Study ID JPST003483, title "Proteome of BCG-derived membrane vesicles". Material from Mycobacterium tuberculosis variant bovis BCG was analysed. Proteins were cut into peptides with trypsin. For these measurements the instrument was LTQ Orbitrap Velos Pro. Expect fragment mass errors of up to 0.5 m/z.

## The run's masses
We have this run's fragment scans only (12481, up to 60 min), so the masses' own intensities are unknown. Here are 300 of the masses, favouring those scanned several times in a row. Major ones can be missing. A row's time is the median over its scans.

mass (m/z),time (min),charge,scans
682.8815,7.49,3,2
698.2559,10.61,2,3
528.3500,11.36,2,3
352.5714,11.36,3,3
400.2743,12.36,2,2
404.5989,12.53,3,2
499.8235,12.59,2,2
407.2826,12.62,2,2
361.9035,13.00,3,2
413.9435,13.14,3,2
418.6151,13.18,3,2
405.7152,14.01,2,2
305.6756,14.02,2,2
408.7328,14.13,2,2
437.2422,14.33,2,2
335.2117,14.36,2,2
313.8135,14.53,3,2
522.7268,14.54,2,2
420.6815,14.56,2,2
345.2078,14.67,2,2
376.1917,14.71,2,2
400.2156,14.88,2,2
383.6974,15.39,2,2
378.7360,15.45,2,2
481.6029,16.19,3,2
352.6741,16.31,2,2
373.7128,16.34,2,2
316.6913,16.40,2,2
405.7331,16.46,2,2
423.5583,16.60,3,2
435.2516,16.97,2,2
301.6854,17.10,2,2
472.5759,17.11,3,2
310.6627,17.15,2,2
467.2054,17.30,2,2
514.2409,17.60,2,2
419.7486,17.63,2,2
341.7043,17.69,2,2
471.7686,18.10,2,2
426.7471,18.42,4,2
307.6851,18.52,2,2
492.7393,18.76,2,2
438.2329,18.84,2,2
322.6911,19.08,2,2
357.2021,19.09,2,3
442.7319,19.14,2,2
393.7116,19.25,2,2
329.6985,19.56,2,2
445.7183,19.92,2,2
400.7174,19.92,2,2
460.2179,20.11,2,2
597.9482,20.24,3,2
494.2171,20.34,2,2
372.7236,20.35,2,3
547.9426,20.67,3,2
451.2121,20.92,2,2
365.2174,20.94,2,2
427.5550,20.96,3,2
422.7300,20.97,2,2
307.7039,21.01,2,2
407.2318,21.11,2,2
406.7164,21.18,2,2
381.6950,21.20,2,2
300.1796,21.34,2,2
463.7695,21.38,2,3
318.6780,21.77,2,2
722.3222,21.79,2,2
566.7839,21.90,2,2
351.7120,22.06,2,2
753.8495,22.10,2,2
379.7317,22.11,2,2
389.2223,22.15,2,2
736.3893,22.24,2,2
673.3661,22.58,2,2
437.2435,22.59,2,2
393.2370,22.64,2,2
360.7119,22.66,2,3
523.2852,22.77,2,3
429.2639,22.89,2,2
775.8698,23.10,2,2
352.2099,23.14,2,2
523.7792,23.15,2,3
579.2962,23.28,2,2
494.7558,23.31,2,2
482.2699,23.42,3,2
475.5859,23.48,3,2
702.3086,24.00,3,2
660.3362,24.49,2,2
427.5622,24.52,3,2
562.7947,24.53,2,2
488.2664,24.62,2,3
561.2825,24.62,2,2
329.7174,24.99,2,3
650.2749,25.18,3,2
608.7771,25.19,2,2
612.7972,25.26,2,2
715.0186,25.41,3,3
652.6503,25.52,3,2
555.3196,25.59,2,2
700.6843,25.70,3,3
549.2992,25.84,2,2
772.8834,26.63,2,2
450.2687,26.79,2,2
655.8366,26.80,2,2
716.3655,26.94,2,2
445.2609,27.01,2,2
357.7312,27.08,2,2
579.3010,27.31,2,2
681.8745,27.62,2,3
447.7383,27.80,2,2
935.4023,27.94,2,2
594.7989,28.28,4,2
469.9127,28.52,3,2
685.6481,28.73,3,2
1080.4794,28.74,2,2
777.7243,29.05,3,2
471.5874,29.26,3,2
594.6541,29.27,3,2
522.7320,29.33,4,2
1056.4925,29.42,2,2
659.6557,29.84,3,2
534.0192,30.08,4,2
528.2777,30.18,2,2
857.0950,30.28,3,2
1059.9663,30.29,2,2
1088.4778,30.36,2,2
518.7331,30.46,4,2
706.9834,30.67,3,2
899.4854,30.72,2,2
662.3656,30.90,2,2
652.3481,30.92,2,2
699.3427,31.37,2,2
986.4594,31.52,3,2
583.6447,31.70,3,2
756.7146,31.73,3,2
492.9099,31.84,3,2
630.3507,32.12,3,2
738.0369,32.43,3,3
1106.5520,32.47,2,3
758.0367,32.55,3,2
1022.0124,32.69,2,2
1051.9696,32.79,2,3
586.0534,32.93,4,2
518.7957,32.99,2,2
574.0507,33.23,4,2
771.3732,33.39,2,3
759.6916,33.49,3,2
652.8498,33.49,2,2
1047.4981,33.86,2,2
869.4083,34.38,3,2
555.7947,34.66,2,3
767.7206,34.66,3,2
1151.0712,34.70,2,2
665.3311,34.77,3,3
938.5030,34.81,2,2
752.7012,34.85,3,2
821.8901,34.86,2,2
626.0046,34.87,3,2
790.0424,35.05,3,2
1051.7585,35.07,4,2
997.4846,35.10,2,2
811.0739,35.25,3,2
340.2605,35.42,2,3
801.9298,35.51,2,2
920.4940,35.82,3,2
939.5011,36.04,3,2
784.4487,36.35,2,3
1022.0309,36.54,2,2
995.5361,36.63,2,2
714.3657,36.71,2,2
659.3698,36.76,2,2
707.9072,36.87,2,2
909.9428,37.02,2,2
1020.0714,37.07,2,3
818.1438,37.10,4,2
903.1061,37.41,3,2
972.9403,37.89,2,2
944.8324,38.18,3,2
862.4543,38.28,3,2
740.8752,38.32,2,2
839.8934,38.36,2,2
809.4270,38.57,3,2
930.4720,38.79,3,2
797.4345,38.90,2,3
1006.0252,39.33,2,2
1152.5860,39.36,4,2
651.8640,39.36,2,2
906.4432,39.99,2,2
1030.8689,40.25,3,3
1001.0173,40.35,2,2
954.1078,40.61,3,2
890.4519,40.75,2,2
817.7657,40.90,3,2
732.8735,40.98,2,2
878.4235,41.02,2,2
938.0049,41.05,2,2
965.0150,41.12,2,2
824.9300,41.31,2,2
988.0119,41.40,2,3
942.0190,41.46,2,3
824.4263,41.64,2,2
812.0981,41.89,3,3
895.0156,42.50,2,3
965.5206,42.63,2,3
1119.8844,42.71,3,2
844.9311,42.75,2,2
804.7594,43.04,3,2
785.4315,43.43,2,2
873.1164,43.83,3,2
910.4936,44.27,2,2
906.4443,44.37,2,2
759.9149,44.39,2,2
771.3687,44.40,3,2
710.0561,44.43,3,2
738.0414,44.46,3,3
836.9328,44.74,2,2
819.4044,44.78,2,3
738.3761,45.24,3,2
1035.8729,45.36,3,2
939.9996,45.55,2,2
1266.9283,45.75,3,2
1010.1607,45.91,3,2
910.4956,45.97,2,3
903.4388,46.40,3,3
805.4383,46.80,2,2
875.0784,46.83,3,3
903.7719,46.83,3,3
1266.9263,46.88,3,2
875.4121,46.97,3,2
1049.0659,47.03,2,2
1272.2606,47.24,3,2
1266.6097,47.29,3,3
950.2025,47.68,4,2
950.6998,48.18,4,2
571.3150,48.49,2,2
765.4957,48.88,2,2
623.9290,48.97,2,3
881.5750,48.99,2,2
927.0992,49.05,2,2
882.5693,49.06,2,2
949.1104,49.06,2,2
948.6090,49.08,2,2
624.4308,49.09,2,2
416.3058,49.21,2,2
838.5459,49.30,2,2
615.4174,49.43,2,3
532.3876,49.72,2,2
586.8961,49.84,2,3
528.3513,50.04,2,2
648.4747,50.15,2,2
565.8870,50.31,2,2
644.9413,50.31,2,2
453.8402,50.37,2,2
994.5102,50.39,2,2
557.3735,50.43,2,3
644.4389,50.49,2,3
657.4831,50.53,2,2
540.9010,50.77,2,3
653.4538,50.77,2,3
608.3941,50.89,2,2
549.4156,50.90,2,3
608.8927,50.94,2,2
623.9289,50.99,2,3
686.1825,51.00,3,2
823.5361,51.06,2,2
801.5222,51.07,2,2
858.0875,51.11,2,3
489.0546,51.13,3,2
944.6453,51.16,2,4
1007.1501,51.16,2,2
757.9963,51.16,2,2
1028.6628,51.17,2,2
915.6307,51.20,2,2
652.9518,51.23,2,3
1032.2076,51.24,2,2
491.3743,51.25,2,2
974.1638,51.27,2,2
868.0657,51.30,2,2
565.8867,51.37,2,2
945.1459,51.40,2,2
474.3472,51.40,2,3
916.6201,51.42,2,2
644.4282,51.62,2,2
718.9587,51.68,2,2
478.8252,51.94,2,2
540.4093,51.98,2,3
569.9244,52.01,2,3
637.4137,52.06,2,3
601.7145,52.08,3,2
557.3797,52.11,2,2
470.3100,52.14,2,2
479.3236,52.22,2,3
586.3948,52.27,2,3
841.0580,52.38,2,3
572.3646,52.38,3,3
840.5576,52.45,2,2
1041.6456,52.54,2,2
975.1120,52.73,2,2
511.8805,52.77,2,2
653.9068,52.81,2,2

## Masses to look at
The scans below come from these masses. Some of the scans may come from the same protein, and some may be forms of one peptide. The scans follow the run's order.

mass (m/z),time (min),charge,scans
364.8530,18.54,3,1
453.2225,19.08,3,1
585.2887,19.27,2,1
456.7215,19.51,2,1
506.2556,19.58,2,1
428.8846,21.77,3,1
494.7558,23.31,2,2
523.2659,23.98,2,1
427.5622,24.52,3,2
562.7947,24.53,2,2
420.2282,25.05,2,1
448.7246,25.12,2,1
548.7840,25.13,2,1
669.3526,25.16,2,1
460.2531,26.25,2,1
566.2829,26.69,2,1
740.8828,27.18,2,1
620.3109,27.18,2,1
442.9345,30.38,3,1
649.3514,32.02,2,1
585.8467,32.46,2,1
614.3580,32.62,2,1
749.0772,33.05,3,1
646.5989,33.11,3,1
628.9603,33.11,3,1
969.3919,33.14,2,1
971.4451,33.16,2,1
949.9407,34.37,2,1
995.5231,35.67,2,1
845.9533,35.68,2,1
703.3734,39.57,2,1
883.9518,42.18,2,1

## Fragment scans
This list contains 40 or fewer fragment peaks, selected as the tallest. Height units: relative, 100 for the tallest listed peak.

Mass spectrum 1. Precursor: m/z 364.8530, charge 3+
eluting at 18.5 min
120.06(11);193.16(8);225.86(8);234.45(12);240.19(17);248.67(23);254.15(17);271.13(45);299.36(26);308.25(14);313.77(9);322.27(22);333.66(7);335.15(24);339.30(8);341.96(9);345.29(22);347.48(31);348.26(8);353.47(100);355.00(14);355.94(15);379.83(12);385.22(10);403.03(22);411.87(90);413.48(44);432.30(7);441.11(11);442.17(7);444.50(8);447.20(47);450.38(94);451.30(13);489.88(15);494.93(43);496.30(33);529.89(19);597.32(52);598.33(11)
Rank 1: NRPQFDTSK
Estimated confidence: secure
Annotated peaks: y3 at 335.15 | y4 at 450.38 | y4(2+) at 225.86 | y5 at 597.32 | y5(2+) at 299.36 | y7(2+) at 411.87 | y8(2+) at 489.88 | b2 at 271.13 | b4 at 496.30 | b4(2+) at 248.67 | b5(2+) at 322.27 | b6(2+) at 379.83 | y4-H2O at 432.30 | b2-NH3 at 254.15 | Imm-F at 120.06 | y4 iso1 at 451.30 | y5 iso1 at 598.33

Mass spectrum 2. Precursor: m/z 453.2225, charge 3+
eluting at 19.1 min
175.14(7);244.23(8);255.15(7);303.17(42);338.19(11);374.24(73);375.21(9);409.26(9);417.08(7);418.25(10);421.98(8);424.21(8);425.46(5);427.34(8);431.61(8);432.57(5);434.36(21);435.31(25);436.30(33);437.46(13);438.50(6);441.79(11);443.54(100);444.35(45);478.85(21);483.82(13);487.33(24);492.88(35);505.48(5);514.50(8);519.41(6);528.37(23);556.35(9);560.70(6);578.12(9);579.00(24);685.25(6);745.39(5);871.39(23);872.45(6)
Rank 1: LM(ox)H(cam)TEGEIAGAR
Estimated confidence: outside chance
Other candidates: (cam)-LM(ox)HTEGEIAGAR - outside chance
Same sequence; the site is what is uncertain.
Annotated peaks (first sequence): y1 at 175.14 | y3 at 303.17 | y4 at 374.24 | y5 at 487.33 | y5(2+) at 244.23 | b4 at 556.35 | b5 at 685.25 | b7 at 871.39 | b7(2+) at 436.30 | b8(2+) at 492.88 | b9(2+) at 528.37 | b8-H2O(2+) at 483.82 | b9-H2O(2+) at 519.41 | y4 iso1 at 375.21 | b7 iso1 at 872.45

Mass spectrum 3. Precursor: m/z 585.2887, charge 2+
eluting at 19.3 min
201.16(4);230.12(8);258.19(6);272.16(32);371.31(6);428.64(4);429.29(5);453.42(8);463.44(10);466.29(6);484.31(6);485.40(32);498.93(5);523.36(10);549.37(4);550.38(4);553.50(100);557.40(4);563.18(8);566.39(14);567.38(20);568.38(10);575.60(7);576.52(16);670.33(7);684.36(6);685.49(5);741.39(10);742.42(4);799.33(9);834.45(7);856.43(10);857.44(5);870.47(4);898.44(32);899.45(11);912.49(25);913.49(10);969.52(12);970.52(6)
Rank 1: not identified

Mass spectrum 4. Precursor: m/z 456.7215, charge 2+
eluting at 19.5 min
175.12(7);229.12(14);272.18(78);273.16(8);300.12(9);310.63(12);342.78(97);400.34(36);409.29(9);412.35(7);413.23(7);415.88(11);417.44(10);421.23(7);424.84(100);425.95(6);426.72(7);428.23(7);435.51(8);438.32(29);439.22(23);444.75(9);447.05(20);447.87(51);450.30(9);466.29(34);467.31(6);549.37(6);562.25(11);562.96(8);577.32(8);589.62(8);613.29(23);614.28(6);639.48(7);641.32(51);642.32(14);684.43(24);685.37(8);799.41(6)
Rank 1: LDAM(ox)GHPR
Estimated confidence: secure
Annotated peaks: y1 at 175.12 | y3 at 409.29 | y4 at 466.29 | y5 at 613.29 | y6 at 684.43 | y6(2+) at 342.78 | y7 at 799.41 | y7(2+) at 400.34 | b2 at 229.12 | b3 at 300.12 | b6 at 641.32 | y2 or a3 at 272.18 | p-H2O(2+) at 447.87 | y4 iso1 at 467.31 | y5 iso1 at 614.28 | b6 iso1 at 642.32 | y6 iso1 at 685.37

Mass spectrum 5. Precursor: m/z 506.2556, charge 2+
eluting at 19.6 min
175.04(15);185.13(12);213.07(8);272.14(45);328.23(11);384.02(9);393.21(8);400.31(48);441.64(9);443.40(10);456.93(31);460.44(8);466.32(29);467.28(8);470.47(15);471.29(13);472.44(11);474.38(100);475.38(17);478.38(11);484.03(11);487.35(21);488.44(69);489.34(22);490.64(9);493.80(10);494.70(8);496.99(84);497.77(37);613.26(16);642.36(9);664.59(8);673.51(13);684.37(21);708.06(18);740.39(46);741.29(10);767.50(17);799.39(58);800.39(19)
Compared with scan 4, the neutral mass is about 99.07 Da heavier. Shared peaks include that scan's y1, y4, y5, y6, y7 and y7(2+). Moved by the same mass: scan 4's b2 to 328.23 (b3 here), b6 to 740.39 (b7 here).
Rank 1: VLDAM(ox)GHPR
Estimated confidence: secure
Annotated peaks: y1 at 175.04 | y2 at 272.14 | y4 at 466.32 | y5 at 613.26 | y6 at 684.37 | y7 at 799.39 | y7(2+) at 400.31 | y8(2+) at 456.93 | b2 at 213.07 | b3 at 328.23 | b7 at 740.39 | a2 at 185.13 | p-H2O(2+) at 496.99 | y4 iso1 at 467.28 | b7 iso1 at 741.29 | y7 iso1 at 800.39

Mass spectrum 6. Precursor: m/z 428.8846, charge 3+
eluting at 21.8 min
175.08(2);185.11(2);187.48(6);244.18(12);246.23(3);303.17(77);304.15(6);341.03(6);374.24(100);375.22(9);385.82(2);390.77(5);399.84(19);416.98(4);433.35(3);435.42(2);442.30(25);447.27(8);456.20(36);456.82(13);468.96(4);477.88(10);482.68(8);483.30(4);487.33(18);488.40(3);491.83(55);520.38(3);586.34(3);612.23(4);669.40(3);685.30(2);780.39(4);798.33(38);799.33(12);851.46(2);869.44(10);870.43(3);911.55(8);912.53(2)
Rank 1: LMHTEGEIAGAR
Estimated confidence: secure
Annotated peaks: y1 at 175.08 | y2 at 246.23 | y3 at 303.17 | y4 at 374.24 | y5 at 487.33 | y5(2+) at 244.18 | y11(2+) at 586.34 | b4 at 483.30 | b5 at 612.23 | b6 at 669.40 | b7 at 798.33 | b7(2+) at 399.84 | b8 at 911.55 | b8(2+) at 456.20 | b9(2+) at 491.83 | b10(2+) at 520.38 | b7-H2O at 780.39 | b7-H2O(2+) at 390.77 | b8-H2O(2+) at 447.27 | y4 iso1 at 375.22 | y5 iso1 at 488.40 | b7 iso1 at 799.33 | b8 iso1 at 912.53

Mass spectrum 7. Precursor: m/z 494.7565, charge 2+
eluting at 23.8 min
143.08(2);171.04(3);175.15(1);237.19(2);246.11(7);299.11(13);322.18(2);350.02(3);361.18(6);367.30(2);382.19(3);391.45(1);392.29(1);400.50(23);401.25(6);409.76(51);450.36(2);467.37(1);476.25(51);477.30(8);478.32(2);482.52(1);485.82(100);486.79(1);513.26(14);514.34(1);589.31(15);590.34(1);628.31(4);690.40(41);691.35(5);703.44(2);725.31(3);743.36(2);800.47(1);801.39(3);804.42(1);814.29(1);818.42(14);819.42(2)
Rank 1: GIQTLDDAR
Estimated confidence: secure
Annotated peaks: y1 at 175.15 | y2 at 246.11 | y3 at 361.18 | y4 at 476.25 | y5 at 589.31 | y6 at 690.40 | y7 at 818.42 | y7(2+) at 409.76 | b2 at 171.04 | b3 at 299.11 | b5 at 513.26 | b6 at 628.31 | b7 at 743.36 | y7-NH3 at 801.39 | b4-H2O at 382.19 | b7-H2O at 725.31 | p-H2O(2+) at 485.82 | y4 iso1 at 477.30 | b5 iso1 at 514.34 | y5 iso1 at 590.34 | y6 iso1 at 691.35 | y7 iso1 at 819.42

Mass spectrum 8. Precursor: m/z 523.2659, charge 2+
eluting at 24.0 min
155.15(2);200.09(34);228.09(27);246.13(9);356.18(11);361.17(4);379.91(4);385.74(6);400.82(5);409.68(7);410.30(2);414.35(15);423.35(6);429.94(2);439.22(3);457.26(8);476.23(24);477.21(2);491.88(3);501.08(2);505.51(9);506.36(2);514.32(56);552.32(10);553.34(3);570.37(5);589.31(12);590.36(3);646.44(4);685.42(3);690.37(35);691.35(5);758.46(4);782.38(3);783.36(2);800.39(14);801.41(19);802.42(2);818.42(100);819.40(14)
Relative to scan 7, this peptide measures about 57.02 Da heavier. Shared peaks include that scan's y2, y3, y4, y5, y6, y7 and y7(2+). Shifted by that mass: scan 7's b2 to 228.09, b3 to 356.18, b5 to 570.37, b6 to 685.42, b7 to 800.39.
Rank 1: (cam)-GIQTLDDAR
Estimated confidence: favoured
Annotated peaks: y2 at 246.13 | y3 at 361.17 | y4 at 476.23 | y5 at 589.31 | y6 at 690.37 | y7 at 818.42 | y7(2+) at 409.68 | b2 at 228.09 | b3 at 356.18 | b4 at 457.26 | b5 at 570.37 | b6 at 685.42 | b7 at 800.39 | y7-NH3 at 801.41 | b4-H2O at 439.22 | b5-H2O at 552.32 | b7-H2O at 782.38 | a2 at 200.09 | p-H2O(2+) at 514.32 | y4 iso1 at 477.21 | y5 iso1 at 590.36 | y6 iso1 at 691.35 | y7-NH3 iso1 at 802.42 | y7 iso1 at 819.40

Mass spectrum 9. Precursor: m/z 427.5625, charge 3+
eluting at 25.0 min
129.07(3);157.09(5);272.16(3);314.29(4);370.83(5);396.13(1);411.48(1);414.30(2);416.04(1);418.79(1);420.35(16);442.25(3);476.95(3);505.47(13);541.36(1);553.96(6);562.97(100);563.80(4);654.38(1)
Rank 1: GVDGIVLSNHGGR
Estimated confidence: secure
Annotated peaks: y6(2+) at 314.29 | y7(2+) at 370.83 | y8(2+) at 420.35 | y9(2+) at 476.95 | y10(2+) at 505.47 | y11(2+) at 562.97 | b5 at 442.25 | b6 at 541.36 | b7 at 654.38 | a2 at 129.07

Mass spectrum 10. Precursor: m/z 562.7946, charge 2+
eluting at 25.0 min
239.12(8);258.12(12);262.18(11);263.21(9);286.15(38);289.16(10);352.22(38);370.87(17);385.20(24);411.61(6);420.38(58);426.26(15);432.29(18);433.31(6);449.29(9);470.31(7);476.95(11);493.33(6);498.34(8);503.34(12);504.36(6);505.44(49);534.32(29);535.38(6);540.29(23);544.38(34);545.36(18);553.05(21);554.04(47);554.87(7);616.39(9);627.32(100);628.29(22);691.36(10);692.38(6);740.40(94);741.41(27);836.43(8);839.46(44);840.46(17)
Relative to scan 9, the neutral mass is about 156.09 Da lighter. The peaks in common include that scan's y7(2+), y8(2+), y9(2+) and y10(2+). Shifted by that mass: that scan's b5 to 286.15 (b3 here), b6 to 385.20 (b4 here), b7 to 498.34 (b5 here).
Rank 1: DGIVLSNHGGR
Estimated confidence: secure
Annotated peaks: y3 at 289.16 | y4 at 426.26 | y5 at 540.29 | y6 at 627.32 | y7 at 740.40 | y7(2+) at 370.87 | y8 at 839.46 | y8(2+) at 420.38 | y9(2+) at 476.95 | y10(2+) at 505.44 | b3 at 286.15 | b4 at 385.20 | b5 at 498.34 | b8 at 836.43 | a3 at 258.12 | a5 at 470.31 | p-H2O(2+) at 554.04 | y6 iso1 at 628.29 | y7 iso1 at 741.41 | y8 iso1 at 840.46

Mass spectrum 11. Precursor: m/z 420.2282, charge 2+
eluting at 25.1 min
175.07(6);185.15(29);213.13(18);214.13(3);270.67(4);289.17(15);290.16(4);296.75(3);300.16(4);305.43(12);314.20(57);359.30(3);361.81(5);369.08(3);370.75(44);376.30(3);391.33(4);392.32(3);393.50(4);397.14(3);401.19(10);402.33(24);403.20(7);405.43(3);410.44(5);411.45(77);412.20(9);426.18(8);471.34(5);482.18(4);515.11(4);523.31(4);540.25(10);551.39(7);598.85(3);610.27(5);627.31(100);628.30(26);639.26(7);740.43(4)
Against scan 10, this peptide measures about 285.13 Da lighter. Recurring here: that scan's y3, y4, y5, y6, y7 and y7(2+). Shifted by that mass: that scan's b5 to 213.13 (b2 here), b8 to 551.39 (b5 here).
Rank 1: VLSNHGGR
Estimated confidence: secure
Annotated peaks: y1 at 175.07 | y3 at 289.17 | y4 at 426.18 | y5 at 540.25 | y5(2+) at 270.67 | y6 at 627.31 | y6(2+) at 314.20 | y7 at 740.43 | y7(2+) at 370.75 | b2 at 213.13 | b3 at 300.16 | b5 at 551.39 | y6-NH3 at 610.27 | b4-NH3 at 397.14 | a2 at 185.15 | p-H2O(2+) at 411.45 | p-NH3(2+) at 412.20 | y6 iso1 at 628.30

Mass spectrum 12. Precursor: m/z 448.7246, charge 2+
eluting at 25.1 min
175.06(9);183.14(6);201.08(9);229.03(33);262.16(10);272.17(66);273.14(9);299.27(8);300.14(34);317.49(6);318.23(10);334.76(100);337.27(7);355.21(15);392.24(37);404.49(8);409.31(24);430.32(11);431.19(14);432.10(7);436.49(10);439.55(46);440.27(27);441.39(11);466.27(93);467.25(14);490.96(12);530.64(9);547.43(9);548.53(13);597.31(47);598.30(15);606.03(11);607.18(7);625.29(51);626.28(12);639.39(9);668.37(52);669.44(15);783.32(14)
Compared with scan 4, the neutral mass is about 15.99 Da lighter. The peaks in common include scan 4's b2, b3, y1, y3 and y4. Shifted by that mass, divided by the ion's charge: that scan's b6 to 625.29, y5 to 597.31, y6 to 668.37, y6(2+) to 334.76, y7 to 783.32.
Rank 1: LDAMGHPR
Estimated confidence: secure
Annotated peaks: y1 at 175.06 | y3 at 409.31 | y4 at 466.27 | y5 at 597.31 | y5(2+) at 299.27 | y6 at 668.37 | y6(2+) at 334.76 | y7 at 783.32 | b2 at 229.03 | b3 at 300.14 | b4 at 431.19 | b6 at 625.29 | a2 at 201.08 | y2 or a3 at 272.17 | y7(2+) or y3-NH3 at 392.24 | p-H2O(2+) at 439.55 | y4 iso1 at 467.25 | y5 iso1 at 598.30 | b6 iso1 at 626.28 | y6 iso1 at 669.44

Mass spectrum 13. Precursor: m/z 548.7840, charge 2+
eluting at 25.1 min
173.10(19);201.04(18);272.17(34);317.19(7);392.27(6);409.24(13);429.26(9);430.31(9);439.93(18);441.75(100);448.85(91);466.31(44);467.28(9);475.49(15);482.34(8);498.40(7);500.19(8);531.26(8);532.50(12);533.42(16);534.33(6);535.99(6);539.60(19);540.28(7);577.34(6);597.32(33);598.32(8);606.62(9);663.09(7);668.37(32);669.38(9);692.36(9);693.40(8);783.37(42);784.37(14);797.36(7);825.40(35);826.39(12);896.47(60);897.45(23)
Relative to scan 12, this peptide measures about 200.12 Da heavier. The peaks in common include that scan's y3, y4, y5, y6 and y7. Shifted by that mass: that scan's b2 to 429.26 (b4 here), b3 to 500.19 (b5 here), b6 to 825.40 (b8 here).
Rank 1: TVLDAMGHPR
Estimated confidence: secure
Annotated peaks: y2 at 272.17 | y3 at 409.24 | y4 at 466.31 | y5 at 597.32 | y6 at 668.37 | y7 at 783.37 | y8 at 896.47 | y8(2+) at 448.85 | y9(2+) at 498.40 | b2 at 201.04 | b4 at 429.26 | b5 at 500.19 | b8 at 825.40 | y8-H2O(2+) at 439.93 | b5-H2O at 482.34 | a2 at 173.10 | a8 at 797.36 | p-H2O(2+) at 539.60 | y4 iso1 at 467.28 | y5 iso1 at 598.32 | y6 iso1 at 669.38 | y7 iso1 at 784.37 | b8 iso1 at 826.39 | y8 iso1 at 897.45

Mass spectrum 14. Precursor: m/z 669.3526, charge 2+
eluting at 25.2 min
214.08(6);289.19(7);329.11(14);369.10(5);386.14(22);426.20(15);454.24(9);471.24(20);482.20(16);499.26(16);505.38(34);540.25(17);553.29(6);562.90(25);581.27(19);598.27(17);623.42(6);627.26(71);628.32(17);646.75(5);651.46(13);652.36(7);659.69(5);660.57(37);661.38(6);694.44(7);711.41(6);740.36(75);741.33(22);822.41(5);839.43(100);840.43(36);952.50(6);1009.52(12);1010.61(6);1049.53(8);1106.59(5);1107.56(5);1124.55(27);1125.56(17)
Relative to scan 9, this peptide measures about 57.02 Da heavier. Shared peaks include that scan's y10(2+) and y11(2+). Shifted by that mass: that scan's b5 to 499.26, b6 to 598.27, b7 to 711.41.
Rank 1: (cam)-GVDGIVLSNHGGR
Estimated confidence: favoured
Annotated peaks: y3 at 289.19 | y4 at 426.20 | y5 at 540.25 | y6 at 627.26 | y7 at 740.36 | y8 at 839.43 | y9 at 952.50 | y10 at 1009.52 | y10(2+) at 505.38 | y11 at 1124.55 | y11(2+) at 562.90 | b3 at 329.11 | b4 at 386.14 | b5 at 499.26 | b6 at 598.27 | b7 at 711.41 | b10 at 1049.53 | y8-NH3 at 822.41 | y11-NH3 at 1107.56 | b4-NH3 at 369.10 | b5-NH3 at 482.20 | b6-NH3 at 581.27 | b7-NH3 at 694.44 | a5 at 471.24 | p-H2O(2+) at 660.57 | y6 iso1 at 628.32 | y7 iso1 at 741.33 | y8 iso1 at 840.43 | y10 iso1 at 1010.61 | y11 iso1 at 1125.56

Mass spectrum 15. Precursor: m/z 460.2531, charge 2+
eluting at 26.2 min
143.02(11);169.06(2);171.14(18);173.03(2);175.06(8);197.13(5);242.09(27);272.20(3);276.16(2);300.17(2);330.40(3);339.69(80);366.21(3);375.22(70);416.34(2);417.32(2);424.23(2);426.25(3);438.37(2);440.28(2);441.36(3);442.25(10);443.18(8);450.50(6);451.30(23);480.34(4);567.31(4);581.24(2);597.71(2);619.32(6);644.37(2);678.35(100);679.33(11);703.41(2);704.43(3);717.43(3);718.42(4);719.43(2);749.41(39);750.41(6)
Rank 1: GIAPTGFTR
Estimated confidence: secure
Annotated peaks: y1 at 175.06 | y2 at 276.16 | y4 at 480.34 | y5 at 581.24 | y6 at 678.35 | y6(2+) at 339.69 | y7 at 749.41 | y7(2+) at 375.22 | b2 at 171.14 | b3 at 242.09 | b5 at 440.28 | b7 at 644.37 | a2 at 143.02 | a8 at 717.43 | p-H2O(2+) at 451.30 | y6 iso1 at 679.33 | y7 iso1 at 750.41

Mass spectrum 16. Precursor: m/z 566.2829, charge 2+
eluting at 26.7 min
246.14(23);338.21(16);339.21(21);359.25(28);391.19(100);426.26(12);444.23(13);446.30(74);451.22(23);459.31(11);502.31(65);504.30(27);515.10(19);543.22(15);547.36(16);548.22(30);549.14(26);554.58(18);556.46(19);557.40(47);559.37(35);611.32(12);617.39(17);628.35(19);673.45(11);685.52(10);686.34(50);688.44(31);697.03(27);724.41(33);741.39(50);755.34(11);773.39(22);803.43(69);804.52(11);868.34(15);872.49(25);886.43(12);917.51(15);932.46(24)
Rank 1: GAAEDELSIAR
Estimated confidence: secure
Annotated peaks: y2 at 246.14 | y3 at 359.25 | y4 at 446.30 | y5 at 559.37 | y6 at 688.44 | y7 at 803.43 | y8 at 932.46 | y9(2+) at 502.31 | b5 at 444.23 | b7 at 686.34 | b8 at 773.39 | b9 at 886.43 | b5-H2O at 426.26 | b8-H2O at 755.34 | b9-H2O at 868.34 | p-H2O(2+) at 557.40 | y7 iso1 at 804.52

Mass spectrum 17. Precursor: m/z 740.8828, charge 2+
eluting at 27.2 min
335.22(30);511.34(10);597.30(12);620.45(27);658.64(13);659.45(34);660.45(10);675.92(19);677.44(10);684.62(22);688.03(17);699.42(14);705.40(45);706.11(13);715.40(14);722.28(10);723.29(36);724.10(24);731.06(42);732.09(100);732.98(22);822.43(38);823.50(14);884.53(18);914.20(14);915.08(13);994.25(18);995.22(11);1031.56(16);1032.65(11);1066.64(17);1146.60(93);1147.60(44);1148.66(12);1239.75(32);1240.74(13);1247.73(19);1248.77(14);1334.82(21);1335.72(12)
Against scan 1, this peptide measures about 388.21 Da heavier. Recurring here: that scan's y3 and y5. Shifted by that mass: scan 1's b2 to 659.45 (b5 here), b4 to 884.53 (b7 here).
Rank 1: LQFNRPQFDTSK
Estimated confidence: secure
Annotated peaks: y3 at 335.22 | y5 at 597.30 | y7 at 822.43 | y10 at 1239.75 | y10(2+) at 620.45 | y11(2+) at 684.62 | b5 at 659.45 | b7 at 884.53 | b8 at 1031.56 | b9 at 1146.60 | b10 at 1247.73 | b11 at 1334.82 | p-H2O(2+) at 732.09 | b5 iso1 at 660.45 | y7 iso1 at 823.50 | b8 iso1 at 1032.65 | b9 iso1 at 1147.60 | y10 iso1 at 1240.74 | b10 iso1 at 1248.77 | b11 iso1 at 1335.72

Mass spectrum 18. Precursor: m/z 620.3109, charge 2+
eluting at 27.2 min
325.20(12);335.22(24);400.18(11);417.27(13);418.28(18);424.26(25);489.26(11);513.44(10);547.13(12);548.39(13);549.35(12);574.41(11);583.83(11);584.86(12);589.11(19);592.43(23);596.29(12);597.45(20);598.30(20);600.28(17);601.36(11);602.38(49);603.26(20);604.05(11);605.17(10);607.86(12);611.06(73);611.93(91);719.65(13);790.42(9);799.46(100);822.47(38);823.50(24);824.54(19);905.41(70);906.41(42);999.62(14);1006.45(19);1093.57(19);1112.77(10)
Compared with scan 1, the neutral mass is about 147.07 Da heavier. Shared peaks include that scan's y3 and y5. Moved by the same mass: scan 1's b2 to 418.28 (b3 here).
Rank 1: FNRPQFDTSK
Estimated confidence: secure
Annotated peaks: y3 at 335.22 | y5 at 597.45 | y7 at 822.47 | b3 at 418.28 | b6 at 790.42 | b7 at 905.41 | b8 at 1006.45 | b9 at 1093.57 | b3-H2O at 400.18 | p-H2O(2+) at 611.06 | y7 iso1 at 823.50 | b7 iso1 at 906.41

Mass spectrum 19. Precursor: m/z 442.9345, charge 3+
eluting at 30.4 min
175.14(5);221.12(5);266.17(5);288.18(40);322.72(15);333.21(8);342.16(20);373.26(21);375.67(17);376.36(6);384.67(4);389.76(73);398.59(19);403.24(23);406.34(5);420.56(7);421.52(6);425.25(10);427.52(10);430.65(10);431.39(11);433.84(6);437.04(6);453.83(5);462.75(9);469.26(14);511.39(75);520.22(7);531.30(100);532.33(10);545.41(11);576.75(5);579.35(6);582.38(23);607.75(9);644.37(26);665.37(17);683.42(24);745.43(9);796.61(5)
Rank 1: RLGAALTIQDLR
Estimated confidence: secure
Annotated peaks: y1 at 175.14 | y2 at 288.18 | y3 at 403.24 | y4 at 531.30 | y4(2+) at 266.17 | y5 at 644.37 | y5(2+) at 322.72 | y6 at 745.43 | y6(2+) at 373.26 | b5 at 469.26 | b6 at 582.38 | b7 at 683.42 | b7(2+) at 342.16 | b8 at 796.61 | b8(2+) at 398.59 | b9(2+) at 462.75 | b7-H2O at 665.37 | b7-H2O(2+) at 333.21 | b8-H2O(2+) at 389.76 | b9-H2O(2+) at 453.83 | b10-H2O(2+) at 511.39 | p-H2O(3+) at 437.04 | y4 iso1 at 532.33

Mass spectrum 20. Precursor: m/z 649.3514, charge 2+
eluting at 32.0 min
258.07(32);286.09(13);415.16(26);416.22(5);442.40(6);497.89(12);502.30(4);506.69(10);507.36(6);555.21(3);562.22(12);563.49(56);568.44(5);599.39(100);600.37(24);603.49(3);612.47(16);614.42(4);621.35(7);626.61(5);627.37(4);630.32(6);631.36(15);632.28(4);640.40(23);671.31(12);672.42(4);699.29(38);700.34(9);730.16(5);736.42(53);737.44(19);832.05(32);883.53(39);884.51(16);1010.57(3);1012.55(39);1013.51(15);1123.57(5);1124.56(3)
Rank 1: (cam)-DIEFHPTILR
Estimated confidence: favoured
Other candidates: D(cam)IEFHPTILR - outside chance
Same sequence; the site is what is uncertain.
Annotated peaks (first sequence): y4 at 502.30 | y5 at 599.39 | y6 at 736.42 | y7 at 883.53 | y7(2+) at 442.40 | y8 at 1012.55 | y8(2+) at 506.69 | y9(2+) at 563.49 | b2 at 286.09 | b3 at 415.16 | b4 at 562.22 | b5 at 699.29 | b8 at 1010.57 | b9 at 1123.57 | y8-H2O(2+) at 497.89 | a2 at 258.07 | a5 at 671.31 | p-H2O(2+) at 640.40 | b3 iso1 at 416.22 | y5 iso1 at 600.37 | b5 iso1 at 700.34 | y6 iso1 at 737.44 | y7 iso1 at 884.51 | y8 iso1 at 1013.51 | b9 iso1 at 1124.56

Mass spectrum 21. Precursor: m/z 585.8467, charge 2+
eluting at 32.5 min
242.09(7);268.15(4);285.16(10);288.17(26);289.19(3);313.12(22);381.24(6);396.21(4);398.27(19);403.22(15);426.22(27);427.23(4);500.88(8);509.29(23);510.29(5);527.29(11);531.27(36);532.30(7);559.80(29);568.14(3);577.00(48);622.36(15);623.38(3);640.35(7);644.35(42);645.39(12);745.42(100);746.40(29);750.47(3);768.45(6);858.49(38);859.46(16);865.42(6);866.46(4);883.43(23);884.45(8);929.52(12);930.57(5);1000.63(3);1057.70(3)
Relative to scan 19, this peptide measures about 156.10 Da lighter. Shared peaks include that scan's y2, y3, y4, y5 and y6. Shifted by that mass: scan 19's b5 to 313.12 (b4 here), b6 to 426.22 (b5 here), b7 to 527.29 (b6 here), b8 to 640.35 (b7 here).
Rank 1: LGAALTIQDLR
Estimated confidence: secure
Annotated peaks: y2 at 288.17 | y3 at 403.22 | y4 at 531.27 | y5 at 644.35 | y6 at 745.42 | y7 at 858.49 | y8 at 929.52 | y9 at 1000.63 | y9(2+) at 500.88 | y10 at 1057.70 | b3 at 242.09 | b4 at 313.12 | b5 at 426.22 | b6 at 527.29 | b7 at 640.35 | b8 at 768.45 | b9 at 883.43 | b6-H2O at 509.29 | b7-H2O at 622.36 | b8-H2O at 750.47 | b9-H2O at 865.42 | a4 at 285.16 | a5 at 398.27 | p-H2O(2+) at 577.00 | b5 iso1 at 427.23 | y4 iso1 at 532.30 | y5 iso1 at 645.39 | y6 iso1 at 746.40 | y7 iso1 at 859.46 | b9 iso1 at 884.45 | y8 iso1 at 930.57

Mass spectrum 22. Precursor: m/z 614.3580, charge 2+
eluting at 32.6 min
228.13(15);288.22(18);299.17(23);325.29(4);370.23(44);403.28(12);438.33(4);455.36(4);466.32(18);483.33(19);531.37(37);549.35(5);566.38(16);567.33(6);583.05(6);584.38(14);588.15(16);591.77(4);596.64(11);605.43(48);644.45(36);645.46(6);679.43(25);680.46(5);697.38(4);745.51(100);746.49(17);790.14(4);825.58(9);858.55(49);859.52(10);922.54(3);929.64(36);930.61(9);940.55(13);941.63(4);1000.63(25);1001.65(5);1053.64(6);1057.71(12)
Against scan 21, the neutral mass is about 57.02 Da heavier. The peaks in common include that scan's y3, y4, y5, y6, y7, y8, y9 and y10. Shifted by that mass: scan 21's b3 to 299.17, b4 to 370.23, b5 to 483.33, b6 to 584.38, b7 to 697.38.
Rank 1: (cam)-LGAALTIQDLR
Estimated confidence: probable
Annotated peaks: y2 at 288.22 | y3 at 403.28 | y4 at 531.37 | y5 at 644.45 | y6 at 745.51 | y7 at 858.55 | y8 at 929.64 | y9 at 1000.63 | y10 at 1057.71 | b2 at 228.13 | b3 at 299.17 | b4 at 370.23 | b5 at 483.33 | b6 at 584.38 | b7 at 697.38 | b8 at 825.58 | b9 at 940.55 | b10 at 1053.64 | b6-H2O at 566.38 | b7-H2O at 679.43 | b9-H2O at 922.54 | a5 at 455.36 | p-H2O(2+) at 605.43 | b6-H2O iso1 at 567.33 | y5 iso1 at 645.46 | y6 iso1 at 746.49 | y7 iso1 at 859.52 | y8 iso1 at 930.61 | b9 iso1 at 941.63 | y9 iso1 at 1001.65

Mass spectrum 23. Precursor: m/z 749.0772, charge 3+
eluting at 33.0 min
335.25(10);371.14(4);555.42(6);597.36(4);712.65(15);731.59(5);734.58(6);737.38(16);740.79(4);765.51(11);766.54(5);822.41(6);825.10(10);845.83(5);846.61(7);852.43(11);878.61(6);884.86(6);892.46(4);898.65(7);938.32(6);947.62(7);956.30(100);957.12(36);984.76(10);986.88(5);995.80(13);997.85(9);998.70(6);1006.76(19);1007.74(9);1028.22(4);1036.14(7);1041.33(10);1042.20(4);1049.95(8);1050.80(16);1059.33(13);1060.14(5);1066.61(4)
Against scan 17, the neutral mass is about 764.46 Da heavier. The peaks in common include scan 17's y3, y5 and y7.
Rank 1: VRDLAPLLQFNRPQFDTSK
Estimated confidence: secure
Annotated peaks: y3 at 335.25 | y5 at 597.36 | y7 at 822.41 | y16(2+) at 938.32 | y17(2+) at 995.80 | b3 at 371.14 | b5 at 555.42 | b7 at 765.51 | b8 at 878.61 | b12(2+) at 712.65 | b14(2+) at 825.10 | b15(2+) at 898.65 | b16(2+) at 956.30 | b17-H2O(2+) at 997.85 | b18-H2O(2+) at 1041.33 | b17(2+) or b9 at 1006.76 | b7 iso1 at 766.54

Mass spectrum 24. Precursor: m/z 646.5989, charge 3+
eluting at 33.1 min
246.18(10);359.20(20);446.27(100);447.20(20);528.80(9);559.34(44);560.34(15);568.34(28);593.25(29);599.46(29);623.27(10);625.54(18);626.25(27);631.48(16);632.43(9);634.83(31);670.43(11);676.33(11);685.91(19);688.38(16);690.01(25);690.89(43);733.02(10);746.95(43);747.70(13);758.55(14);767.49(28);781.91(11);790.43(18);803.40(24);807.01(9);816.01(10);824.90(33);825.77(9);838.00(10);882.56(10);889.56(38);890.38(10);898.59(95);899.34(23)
Against scan 16, this peptide measures about 806.22 Da heavier. The peaks in common include scan 16's y2, y3, y4, y5, y6 and y7.
Rank 1: AAFDYADGAAEDELSIAR with an iron(III) ion in place of three protons (+52.911 Da) (unlocalised)
Estimated confidence: probable
Annotated peaks: y2 at 246.18 | y3 at 359.20 | y4 at 446.27 | y5 at 559.34 | y6 at 688.38 | y7 at 803.40 | y13(2+) at 685.91 | y14(2+) at 767.49 | y15(2+) at 824.90 | y16(2+) at 898.59 | b14(2+) at 746.95 | b15(2+) at 790.43 | b17(2+) at 882.56 | y10-H2O(2+) at 528.80 | b16-H2O(2+) at 838.00 | b11(2+) or b5 at 568.34 | y4 iso1 at 447.20 | y5 iso1 at 560.34

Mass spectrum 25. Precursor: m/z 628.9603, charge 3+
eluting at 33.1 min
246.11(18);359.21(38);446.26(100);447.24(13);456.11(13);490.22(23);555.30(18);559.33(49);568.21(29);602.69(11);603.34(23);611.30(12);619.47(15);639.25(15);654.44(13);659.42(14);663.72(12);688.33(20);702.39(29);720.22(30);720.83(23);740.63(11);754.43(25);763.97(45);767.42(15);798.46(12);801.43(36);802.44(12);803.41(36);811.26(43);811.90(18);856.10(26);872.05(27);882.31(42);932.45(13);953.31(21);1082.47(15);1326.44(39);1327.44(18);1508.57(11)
Relative to scan 24, this peptide measures about 52.92 Da lighter. The peaks in common include that scan's y2, y3, y4, y5, y6 and y7. Moved by the same mass, divided by the ion's charge: scan 24's b14(2+) to 720.22, b15(2+) to 763.97, b17(2+) to 856.10, y13(2+) to 659.42, y14(2+) to 740.63.
Rank 1: AAFDYADGAAEDELSIAR
Estimated confidence: secure
Annotated peaks: y2 at 246.11 | y3 at 359.21 | y4 at 446.26 | y5 at 559.33 | y6 at 688.33 | y7 at 803.41 | y8 at 932.45 | y13(2+) at 659.42 | y14(2+) at 740.63 | y15(2+) at 798.46 | y16(2+) at 872.05 | b5 at 568.21 | b6 at 639.25 | b8 at 811.26 | b9 at 882.31 | b10 at 953.31 | b11 at 1082.47 | b13 at 1326.44 | b13(2+) at 663.72 | b14(2+) at 720.22 | b15(2+) at 763.97 | b17(2+) at 856.10 | b15-H2O at 1508.57 | a6 at 611.30 | y4 iso1 at 447.24 | b13 iso1 at 1327.44

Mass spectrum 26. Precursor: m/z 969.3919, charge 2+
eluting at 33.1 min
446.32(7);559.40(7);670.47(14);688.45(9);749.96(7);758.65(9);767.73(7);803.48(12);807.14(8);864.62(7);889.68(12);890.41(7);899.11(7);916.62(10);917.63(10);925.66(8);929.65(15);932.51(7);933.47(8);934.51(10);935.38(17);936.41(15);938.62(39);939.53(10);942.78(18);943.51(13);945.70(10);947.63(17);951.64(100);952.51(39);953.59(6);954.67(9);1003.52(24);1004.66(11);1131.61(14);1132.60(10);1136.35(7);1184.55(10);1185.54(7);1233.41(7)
Same neutral mass as scan 24, in a different charge state and at about the same time. Shared peaks include that scan's y4, y5, y6 and y7.
Rank 1: AAFDYADGAAEDELSIAR plus an iron(III) ion in place of three protons (+52.911 Da), site not determined
Estimated confidence: probable
Annotated peaks: y4 at 446.32 | y5 at 559.40 | y6 at 688.45 | y7 at 803.48 | y8 at 932.51 | y9 at 1003.52 | y11 at 1131.61 | b7 at 807.14 | b9 at 935.38 | y6-H2O at 670.47 | b12-NH3 at 1233.41 | y9 iso1 at 1004.66 | y11 iso1 at 1132.60

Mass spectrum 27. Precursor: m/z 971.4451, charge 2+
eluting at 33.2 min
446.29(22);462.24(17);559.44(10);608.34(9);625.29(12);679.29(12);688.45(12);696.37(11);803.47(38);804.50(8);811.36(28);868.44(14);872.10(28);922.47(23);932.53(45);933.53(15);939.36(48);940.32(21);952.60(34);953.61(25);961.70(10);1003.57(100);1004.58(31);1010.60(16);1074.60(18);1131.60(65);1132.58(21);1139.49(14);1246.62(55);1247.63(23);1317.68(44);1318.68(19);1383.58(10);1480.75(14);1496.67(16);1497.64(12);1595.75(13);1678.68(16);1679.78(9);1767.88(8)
Relative to scan 25, the neutral mass is about 57.02 Da heavier. Shared peaks include scan 25's y4, y5, y6, y7, y8 and y16(2+). Shifted by that mass: that scan's b5 to 625.29, b6 to 696.37, b8 to 868.44, b9 to 939.36, b10 to 1010.60.
Rank 1: (cam)-AAFDYADGAAEDELSIAR
Estimated confidence: favoured
Annotated peaks: y4 at 446.29 | y5 at 559.44 | y6 at 688.45 | y7 at 803.47 | y8 at 932.53 | y9 at 1003.57 | y10 at 1074.60 | y11 at 1131.60 | y12 at 1246.62 | y13 at 1317.68 | y14 at 1480.75 | y15 at 1595.75 | y16(2+) at 872.10 | b4 at 462.24 | b5 at 625.29 | b6 at 696.37 | b7 at 811.36 | b8 at 868.44 | b9 at 939.36 | b10 at 1010.60 | b11 at 1139.49 | b13 at 1383.58 | b14 at 1496.67 | b17 at 1767.88 | b6-NH3 at 679.29 | b16-H2O at 1678.68 | y7 iso1 at 804.50 | y8 iso1 at 933.53 | b9 iso1 at 940.32 | y9 iso1 at 1004.58 | y11 iso1 at 1132.58 | y12 iso1 at 1247.63 | y13 iso1 at 1318.68 | b14 iso1 at 1497.64 | b16-H2O iso1 at 1679.78

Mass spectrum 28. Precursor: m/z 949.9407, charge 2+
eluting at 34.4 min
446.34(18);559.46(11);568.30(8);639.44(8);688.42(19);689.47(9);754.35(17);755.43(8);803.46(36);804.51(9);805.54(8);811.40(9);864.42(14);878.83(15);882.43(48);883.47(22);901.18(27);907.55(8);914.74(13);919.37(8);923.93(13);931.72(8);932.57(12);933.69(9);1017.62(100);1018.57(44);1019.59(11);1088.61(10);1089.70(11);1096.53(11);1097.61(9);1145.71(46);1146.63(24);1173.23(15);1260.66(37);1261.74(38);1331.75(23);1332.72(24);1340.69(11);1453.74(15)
Compared with scan 25, this peptide measures about 14.01 Da heavier. Recurring here: scan 25's b5, b6, b8, b9, y4, y5, y6 and y7. Shifted by that mass: scan 25's b11 to 1096.53, b13 to 1340.69.
Rank 1: AAFDYADGAAE(me)DELSIAR
Estimated confidence: favoured
Annotated peaks: y4 at 446.34 | y5 at 559.46 | y6 at 688.42 | y7 at 803.46 | y9 at 1017.62 | y10 at 1088.61 | y11 at 1145.71 | y12 at 1260.66 | y13 at 1331.75 | y17(2+) at 914.74 | b5 at 568.30 | b6 at 639.44 | b7 at 754.35 | b8 at 811.40 | b9 at 882.43 | b11 at 1096.53 | b13 at 1340.69 | b14 at 1453.74 | b9-H2O at 864.42 | y6 iso1 at 689.47 | b7 iso1 at 755.43 | y7 iso1 at 804.51 | b9 iso1 at 883.47 | y9 iso1 at 1018.57 | b11 iso1 at 1097.61 | y11 iso1 at 1146.63 | y13 iso1 at 1332.72

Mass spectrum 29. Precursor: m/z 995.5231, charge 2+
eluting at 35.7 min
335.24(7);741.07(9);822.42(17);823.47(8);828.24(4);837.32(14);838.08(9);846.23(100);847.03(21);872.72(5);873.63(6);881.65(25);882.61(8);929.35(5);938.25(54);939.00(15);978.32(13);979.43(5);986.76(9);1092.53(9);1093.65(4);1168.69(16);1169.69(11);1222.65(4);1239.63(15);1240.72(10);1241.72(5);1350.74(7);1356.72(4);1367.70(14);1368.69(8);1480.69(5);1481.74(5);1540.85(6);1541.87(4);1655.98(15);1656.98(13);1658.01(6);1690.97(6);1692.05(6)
Against scan 23, this peptide measures about 255.18 Da lighter. Recurring here: scan 23's y3, y7 and y16(2+).
Rank 1: DLAPLLQFNRPQFDTSK
Estimated confidence: secure
Annotated peaks: y3 at 335.24 | y7 at 822.42 | y9 at 1092.53 | y10 at 1239.63 | y11 at 1367.70 | y12 at 1480.69 | y12(2+) at 741.07 | y14 at 1690.97 | y14(2+) at 846.23 | y15(2+) at 881.65 | y16(2+) at 938.25 | b10 at 1168.69 | b13 at 1540.85 | b14 at 1655.98 | y10-NH3 at 1222.65 | y11-NH3 at 1350.74 | y15-H2O(2+) at 872.72 | p-H2O(2+) at 986.76 | y7 iso1 at 823.47 | y9 iso1 at 1093.65 | b10 iso1 at 1169.69 | y10 iso1 at 1240.72 | y11 iso1 at 1368.69 | y12 iso1 at 1481.74 | b13 iso1 at 1541.87 | b14 iso1 at 1656.98 | y14 iso1 at 1692.05

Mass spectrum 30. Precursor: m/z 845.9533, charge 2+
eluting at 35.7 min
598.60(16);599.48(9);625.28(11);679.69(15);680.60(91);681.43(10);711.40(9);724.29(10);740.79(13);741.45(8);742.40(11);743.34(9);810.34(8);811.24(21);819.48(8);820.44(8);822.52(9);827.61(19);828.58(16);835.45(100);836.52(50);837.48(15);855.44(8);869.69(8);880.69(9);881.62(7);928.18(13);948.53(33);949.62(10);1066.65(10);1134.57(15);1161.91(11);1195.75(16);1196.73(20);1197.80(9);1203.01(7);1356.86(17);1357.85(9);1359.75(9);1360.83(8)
Rank 1: PLLQFNRPQFDTSK
Estimated confidence: uncertain
Annotated peaks: y7 at 822.52 | y12(2+) at 740.79 | b7 at 869.69 | b11 at 1356.86 | b8-H2O at 948.53 | b8-H2O iso1 at 949.62 | b11 iso1 at 1357.85

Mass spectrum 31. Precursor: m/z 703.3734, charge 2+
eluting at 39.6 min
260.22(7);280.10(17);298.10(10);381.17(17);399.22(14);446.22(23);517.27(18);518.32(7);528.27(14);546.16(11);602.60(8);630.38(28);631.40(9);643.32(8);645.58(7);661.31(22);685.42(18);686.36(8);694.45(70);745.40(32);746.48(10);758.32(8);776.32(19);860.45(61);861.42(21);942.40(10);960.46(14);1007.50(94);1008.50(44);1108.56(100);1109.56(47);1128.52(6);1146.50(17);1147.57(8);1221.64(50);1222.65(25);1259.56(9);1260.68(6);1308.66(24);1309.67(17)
Rank 1: PSLTFDDLAWIK
Estimated confidence: secure
Annotated peaks: y2 at 260.22 | y3 at 446.22 | y4 at 517.27 | y5 at 630.38 | y6 at 745.40 | y7 at 860.45 | y8 at 1007.50 | y9 at 1108.56 | y10 at 1221.64 | y11 at 1308.66 | b3 at 298.10 | b4 at 399.22 | b5 at 546.16 | b6 at 661.31 | b7 at 776.32 | b9 at 960.46 | b10 at 1146.50 | b11 at 1259.56 | y10-H2O(2+) at 602.60 | b3-H2O at 280.10 | b4-H2O at 381.17 | b5-H2O at 528.27 | b6-H2O at 643.32 | b7-H2O at 758.32 | b9-H2O at 942.40 | b10-H2O at 1128.52 | p-H2O(2+) at 694.45 | y5 iso1 at 631.40 | y6 iso1 at 746.48 | y7 iso1 at 861.42 | y8 iso1 at 1008.50 | y9 iso1 at 1109.56 | b10 iso1 at 1147.57 | y10 iso1 at 1222.65 | b11 iso1 at 1260.68 | y11 iso1 at 1309.67

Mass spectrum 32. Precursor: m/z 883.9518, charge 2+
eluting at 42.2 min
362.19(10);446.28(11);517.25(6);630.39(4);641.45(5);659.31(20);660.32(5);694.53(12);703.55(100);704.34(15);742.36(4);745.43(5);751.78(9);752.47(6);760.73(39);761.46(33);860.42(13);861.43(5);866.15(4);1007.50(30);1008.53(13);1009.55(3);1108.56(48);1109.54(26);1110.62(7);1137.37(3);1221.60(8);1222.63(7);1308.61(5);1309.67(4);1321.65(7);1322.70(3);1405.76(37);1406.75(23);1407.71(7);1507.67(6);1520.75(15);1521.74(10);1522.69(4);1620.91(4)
Relative to scan 31, the neutral mass is about 361.16 Da heavier. The peaks in common include scan 31's y4, y5, y6, y7, y8, y9, y10 and y11. Moved by the same mass: scan 31's b3 to 659.31 (b6 here), b7 to 1137.37 (b10 here), b9 to 1321.65 (b12 here), b10 to 1507.67 (b13 here), b11 to 1620.91 (b14 here).
Rank 1: VFDPSLTFDDLAWIK
Estimated confidence: secure
Annotated peaks: y3 at 446.28 | y4 at 517.25 | y5 at 630.39 | y6 at 745.43 | y7 at 860.42 | y8 at 1007.50 | y9 at 1108.56 | y10 at 1221.60 | y11 at 1308.61 | y12 at 1405.76 | y12(2+) at 703.55 | y13 at 1520.75 | y13(2+) at 760.73 | b3 at 362.19 | b6 at 659.31 | b10 at 1137.37 | b12 at 1321.65 | b13 at 1507.67 | b14 at 1620.91 | y12-H2O(2+) at 694.53 | y13-H2O(2+) at 751.78 | b6-H2O at 641.45 | b7-H2O at 742.36 | b6 iso1 at 660.32 | y7 iso1 at 861.43 | y8 iso1 at 1008.53 | y9 iso1 at 1109.54 | y11 iso1 at 1309.67 | b12 iso1 at 1322.70 | y12 iso1 at 1406.75 | y13 iso1 at 1521.74

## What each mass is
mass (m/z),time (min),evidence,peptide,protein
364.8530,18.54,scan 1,NRPQFDTSK,lldD
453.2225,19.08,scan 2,LM(ox)H(cam)TEGEIAGAR (only a guess),"lldD, if the peptide is right"
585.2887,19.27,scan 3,unknown,-
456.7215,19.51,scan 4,LDAM(ox)GHPR,lldD
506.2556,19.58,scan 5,VLDAM(ox)GHPR,lldD
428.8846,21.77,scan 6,LMHTEGEIAGAR,lldD
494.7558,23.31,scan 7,GIQTLDDAR,lldD
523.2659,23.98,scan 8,(cam)-GIQTLDDAR (uncertain),"lldD, if the peptide is right"
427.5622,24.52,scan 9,GVDGIVLSNHGGR,lldD
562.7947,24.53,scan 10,DGIVLSNHGGR,lldD
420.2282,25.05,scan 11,VLSNHGGR,lldD
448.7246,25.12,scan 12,LDAMGHPR,lldD
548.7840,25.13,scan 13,TVLDAMGHPR,lldD
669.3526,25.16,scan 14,(cam)-GVDGIVLSNHGGR (uncertain),"lldD, if the peptide is right"
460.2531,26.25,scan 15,GIAPTGFTR,lldD
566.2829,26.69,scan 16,GAAEDELSIAR,a variant or close relative of lldD
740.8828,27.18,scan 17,LQFNRPQFDTSK,lldD
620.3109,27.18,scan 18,FNRPQFDTSK,lldD
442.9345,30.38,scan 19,RLGAALTIQDLR,lldD
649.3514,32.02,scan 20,(cam)-DIEFHPTILR (site uncertain),lldD
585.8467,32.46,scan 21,LGAALTIQDLR,lldD
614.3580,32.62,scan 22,(cam)-LGAALTIQDLR,lldD
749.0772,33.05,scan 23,VRDLAPLLQFNRPQFDTSK,lldD
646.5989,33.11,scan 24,"AAFDYADGAAEDELSIAR plus an iron(III) ion in place of three protons (+52.911 Da), site not determined",a variant or close relative of lldD
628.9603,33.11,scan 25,AAFDYADGAAEDELSIAR,a variant or close relative of lldD
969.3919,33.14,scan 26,"AAFDYADGAAEDELSIAR plus an iron(III) ion in place of three protons (+52.911 Da), site not determined",a variant or close relative of lldD
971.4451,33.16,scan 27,(cam)-AAFDYADGAAEDELSIAR (uncertain),"a variant or close relative of lldD, if the peptide is right"
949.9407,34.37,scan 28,AAFDYADGAAE(me)DELSIAR (uncertain),"a variant or close relative of lldD, if the peptide is right"
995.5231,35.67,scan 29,DLAPLLQFNRPQFDTSK,lldD
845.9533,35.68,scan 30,PLLQFNRPQFDTSK (only a guess),"lldD, if the peptide is right"
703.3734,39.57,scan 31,PSLTFDDLAWIK,lldD
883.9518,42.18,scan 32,VFDPSLTFDDLAWIK,lldD

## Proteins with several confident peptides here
- Scans 1, 4, 5, 6, 7, 9, 10, 11, 12, 13, 15, 16, 17, 18, 19, 20, 21, 22, 23, 24, 25, 26, 29, 31 and 32: 21 peptides of Putative L-lactate dehydrogenase (lldD, P9WND5) or of its close relatives. Scans 2, 8, 14, 27, 28 and 30 may belong here too.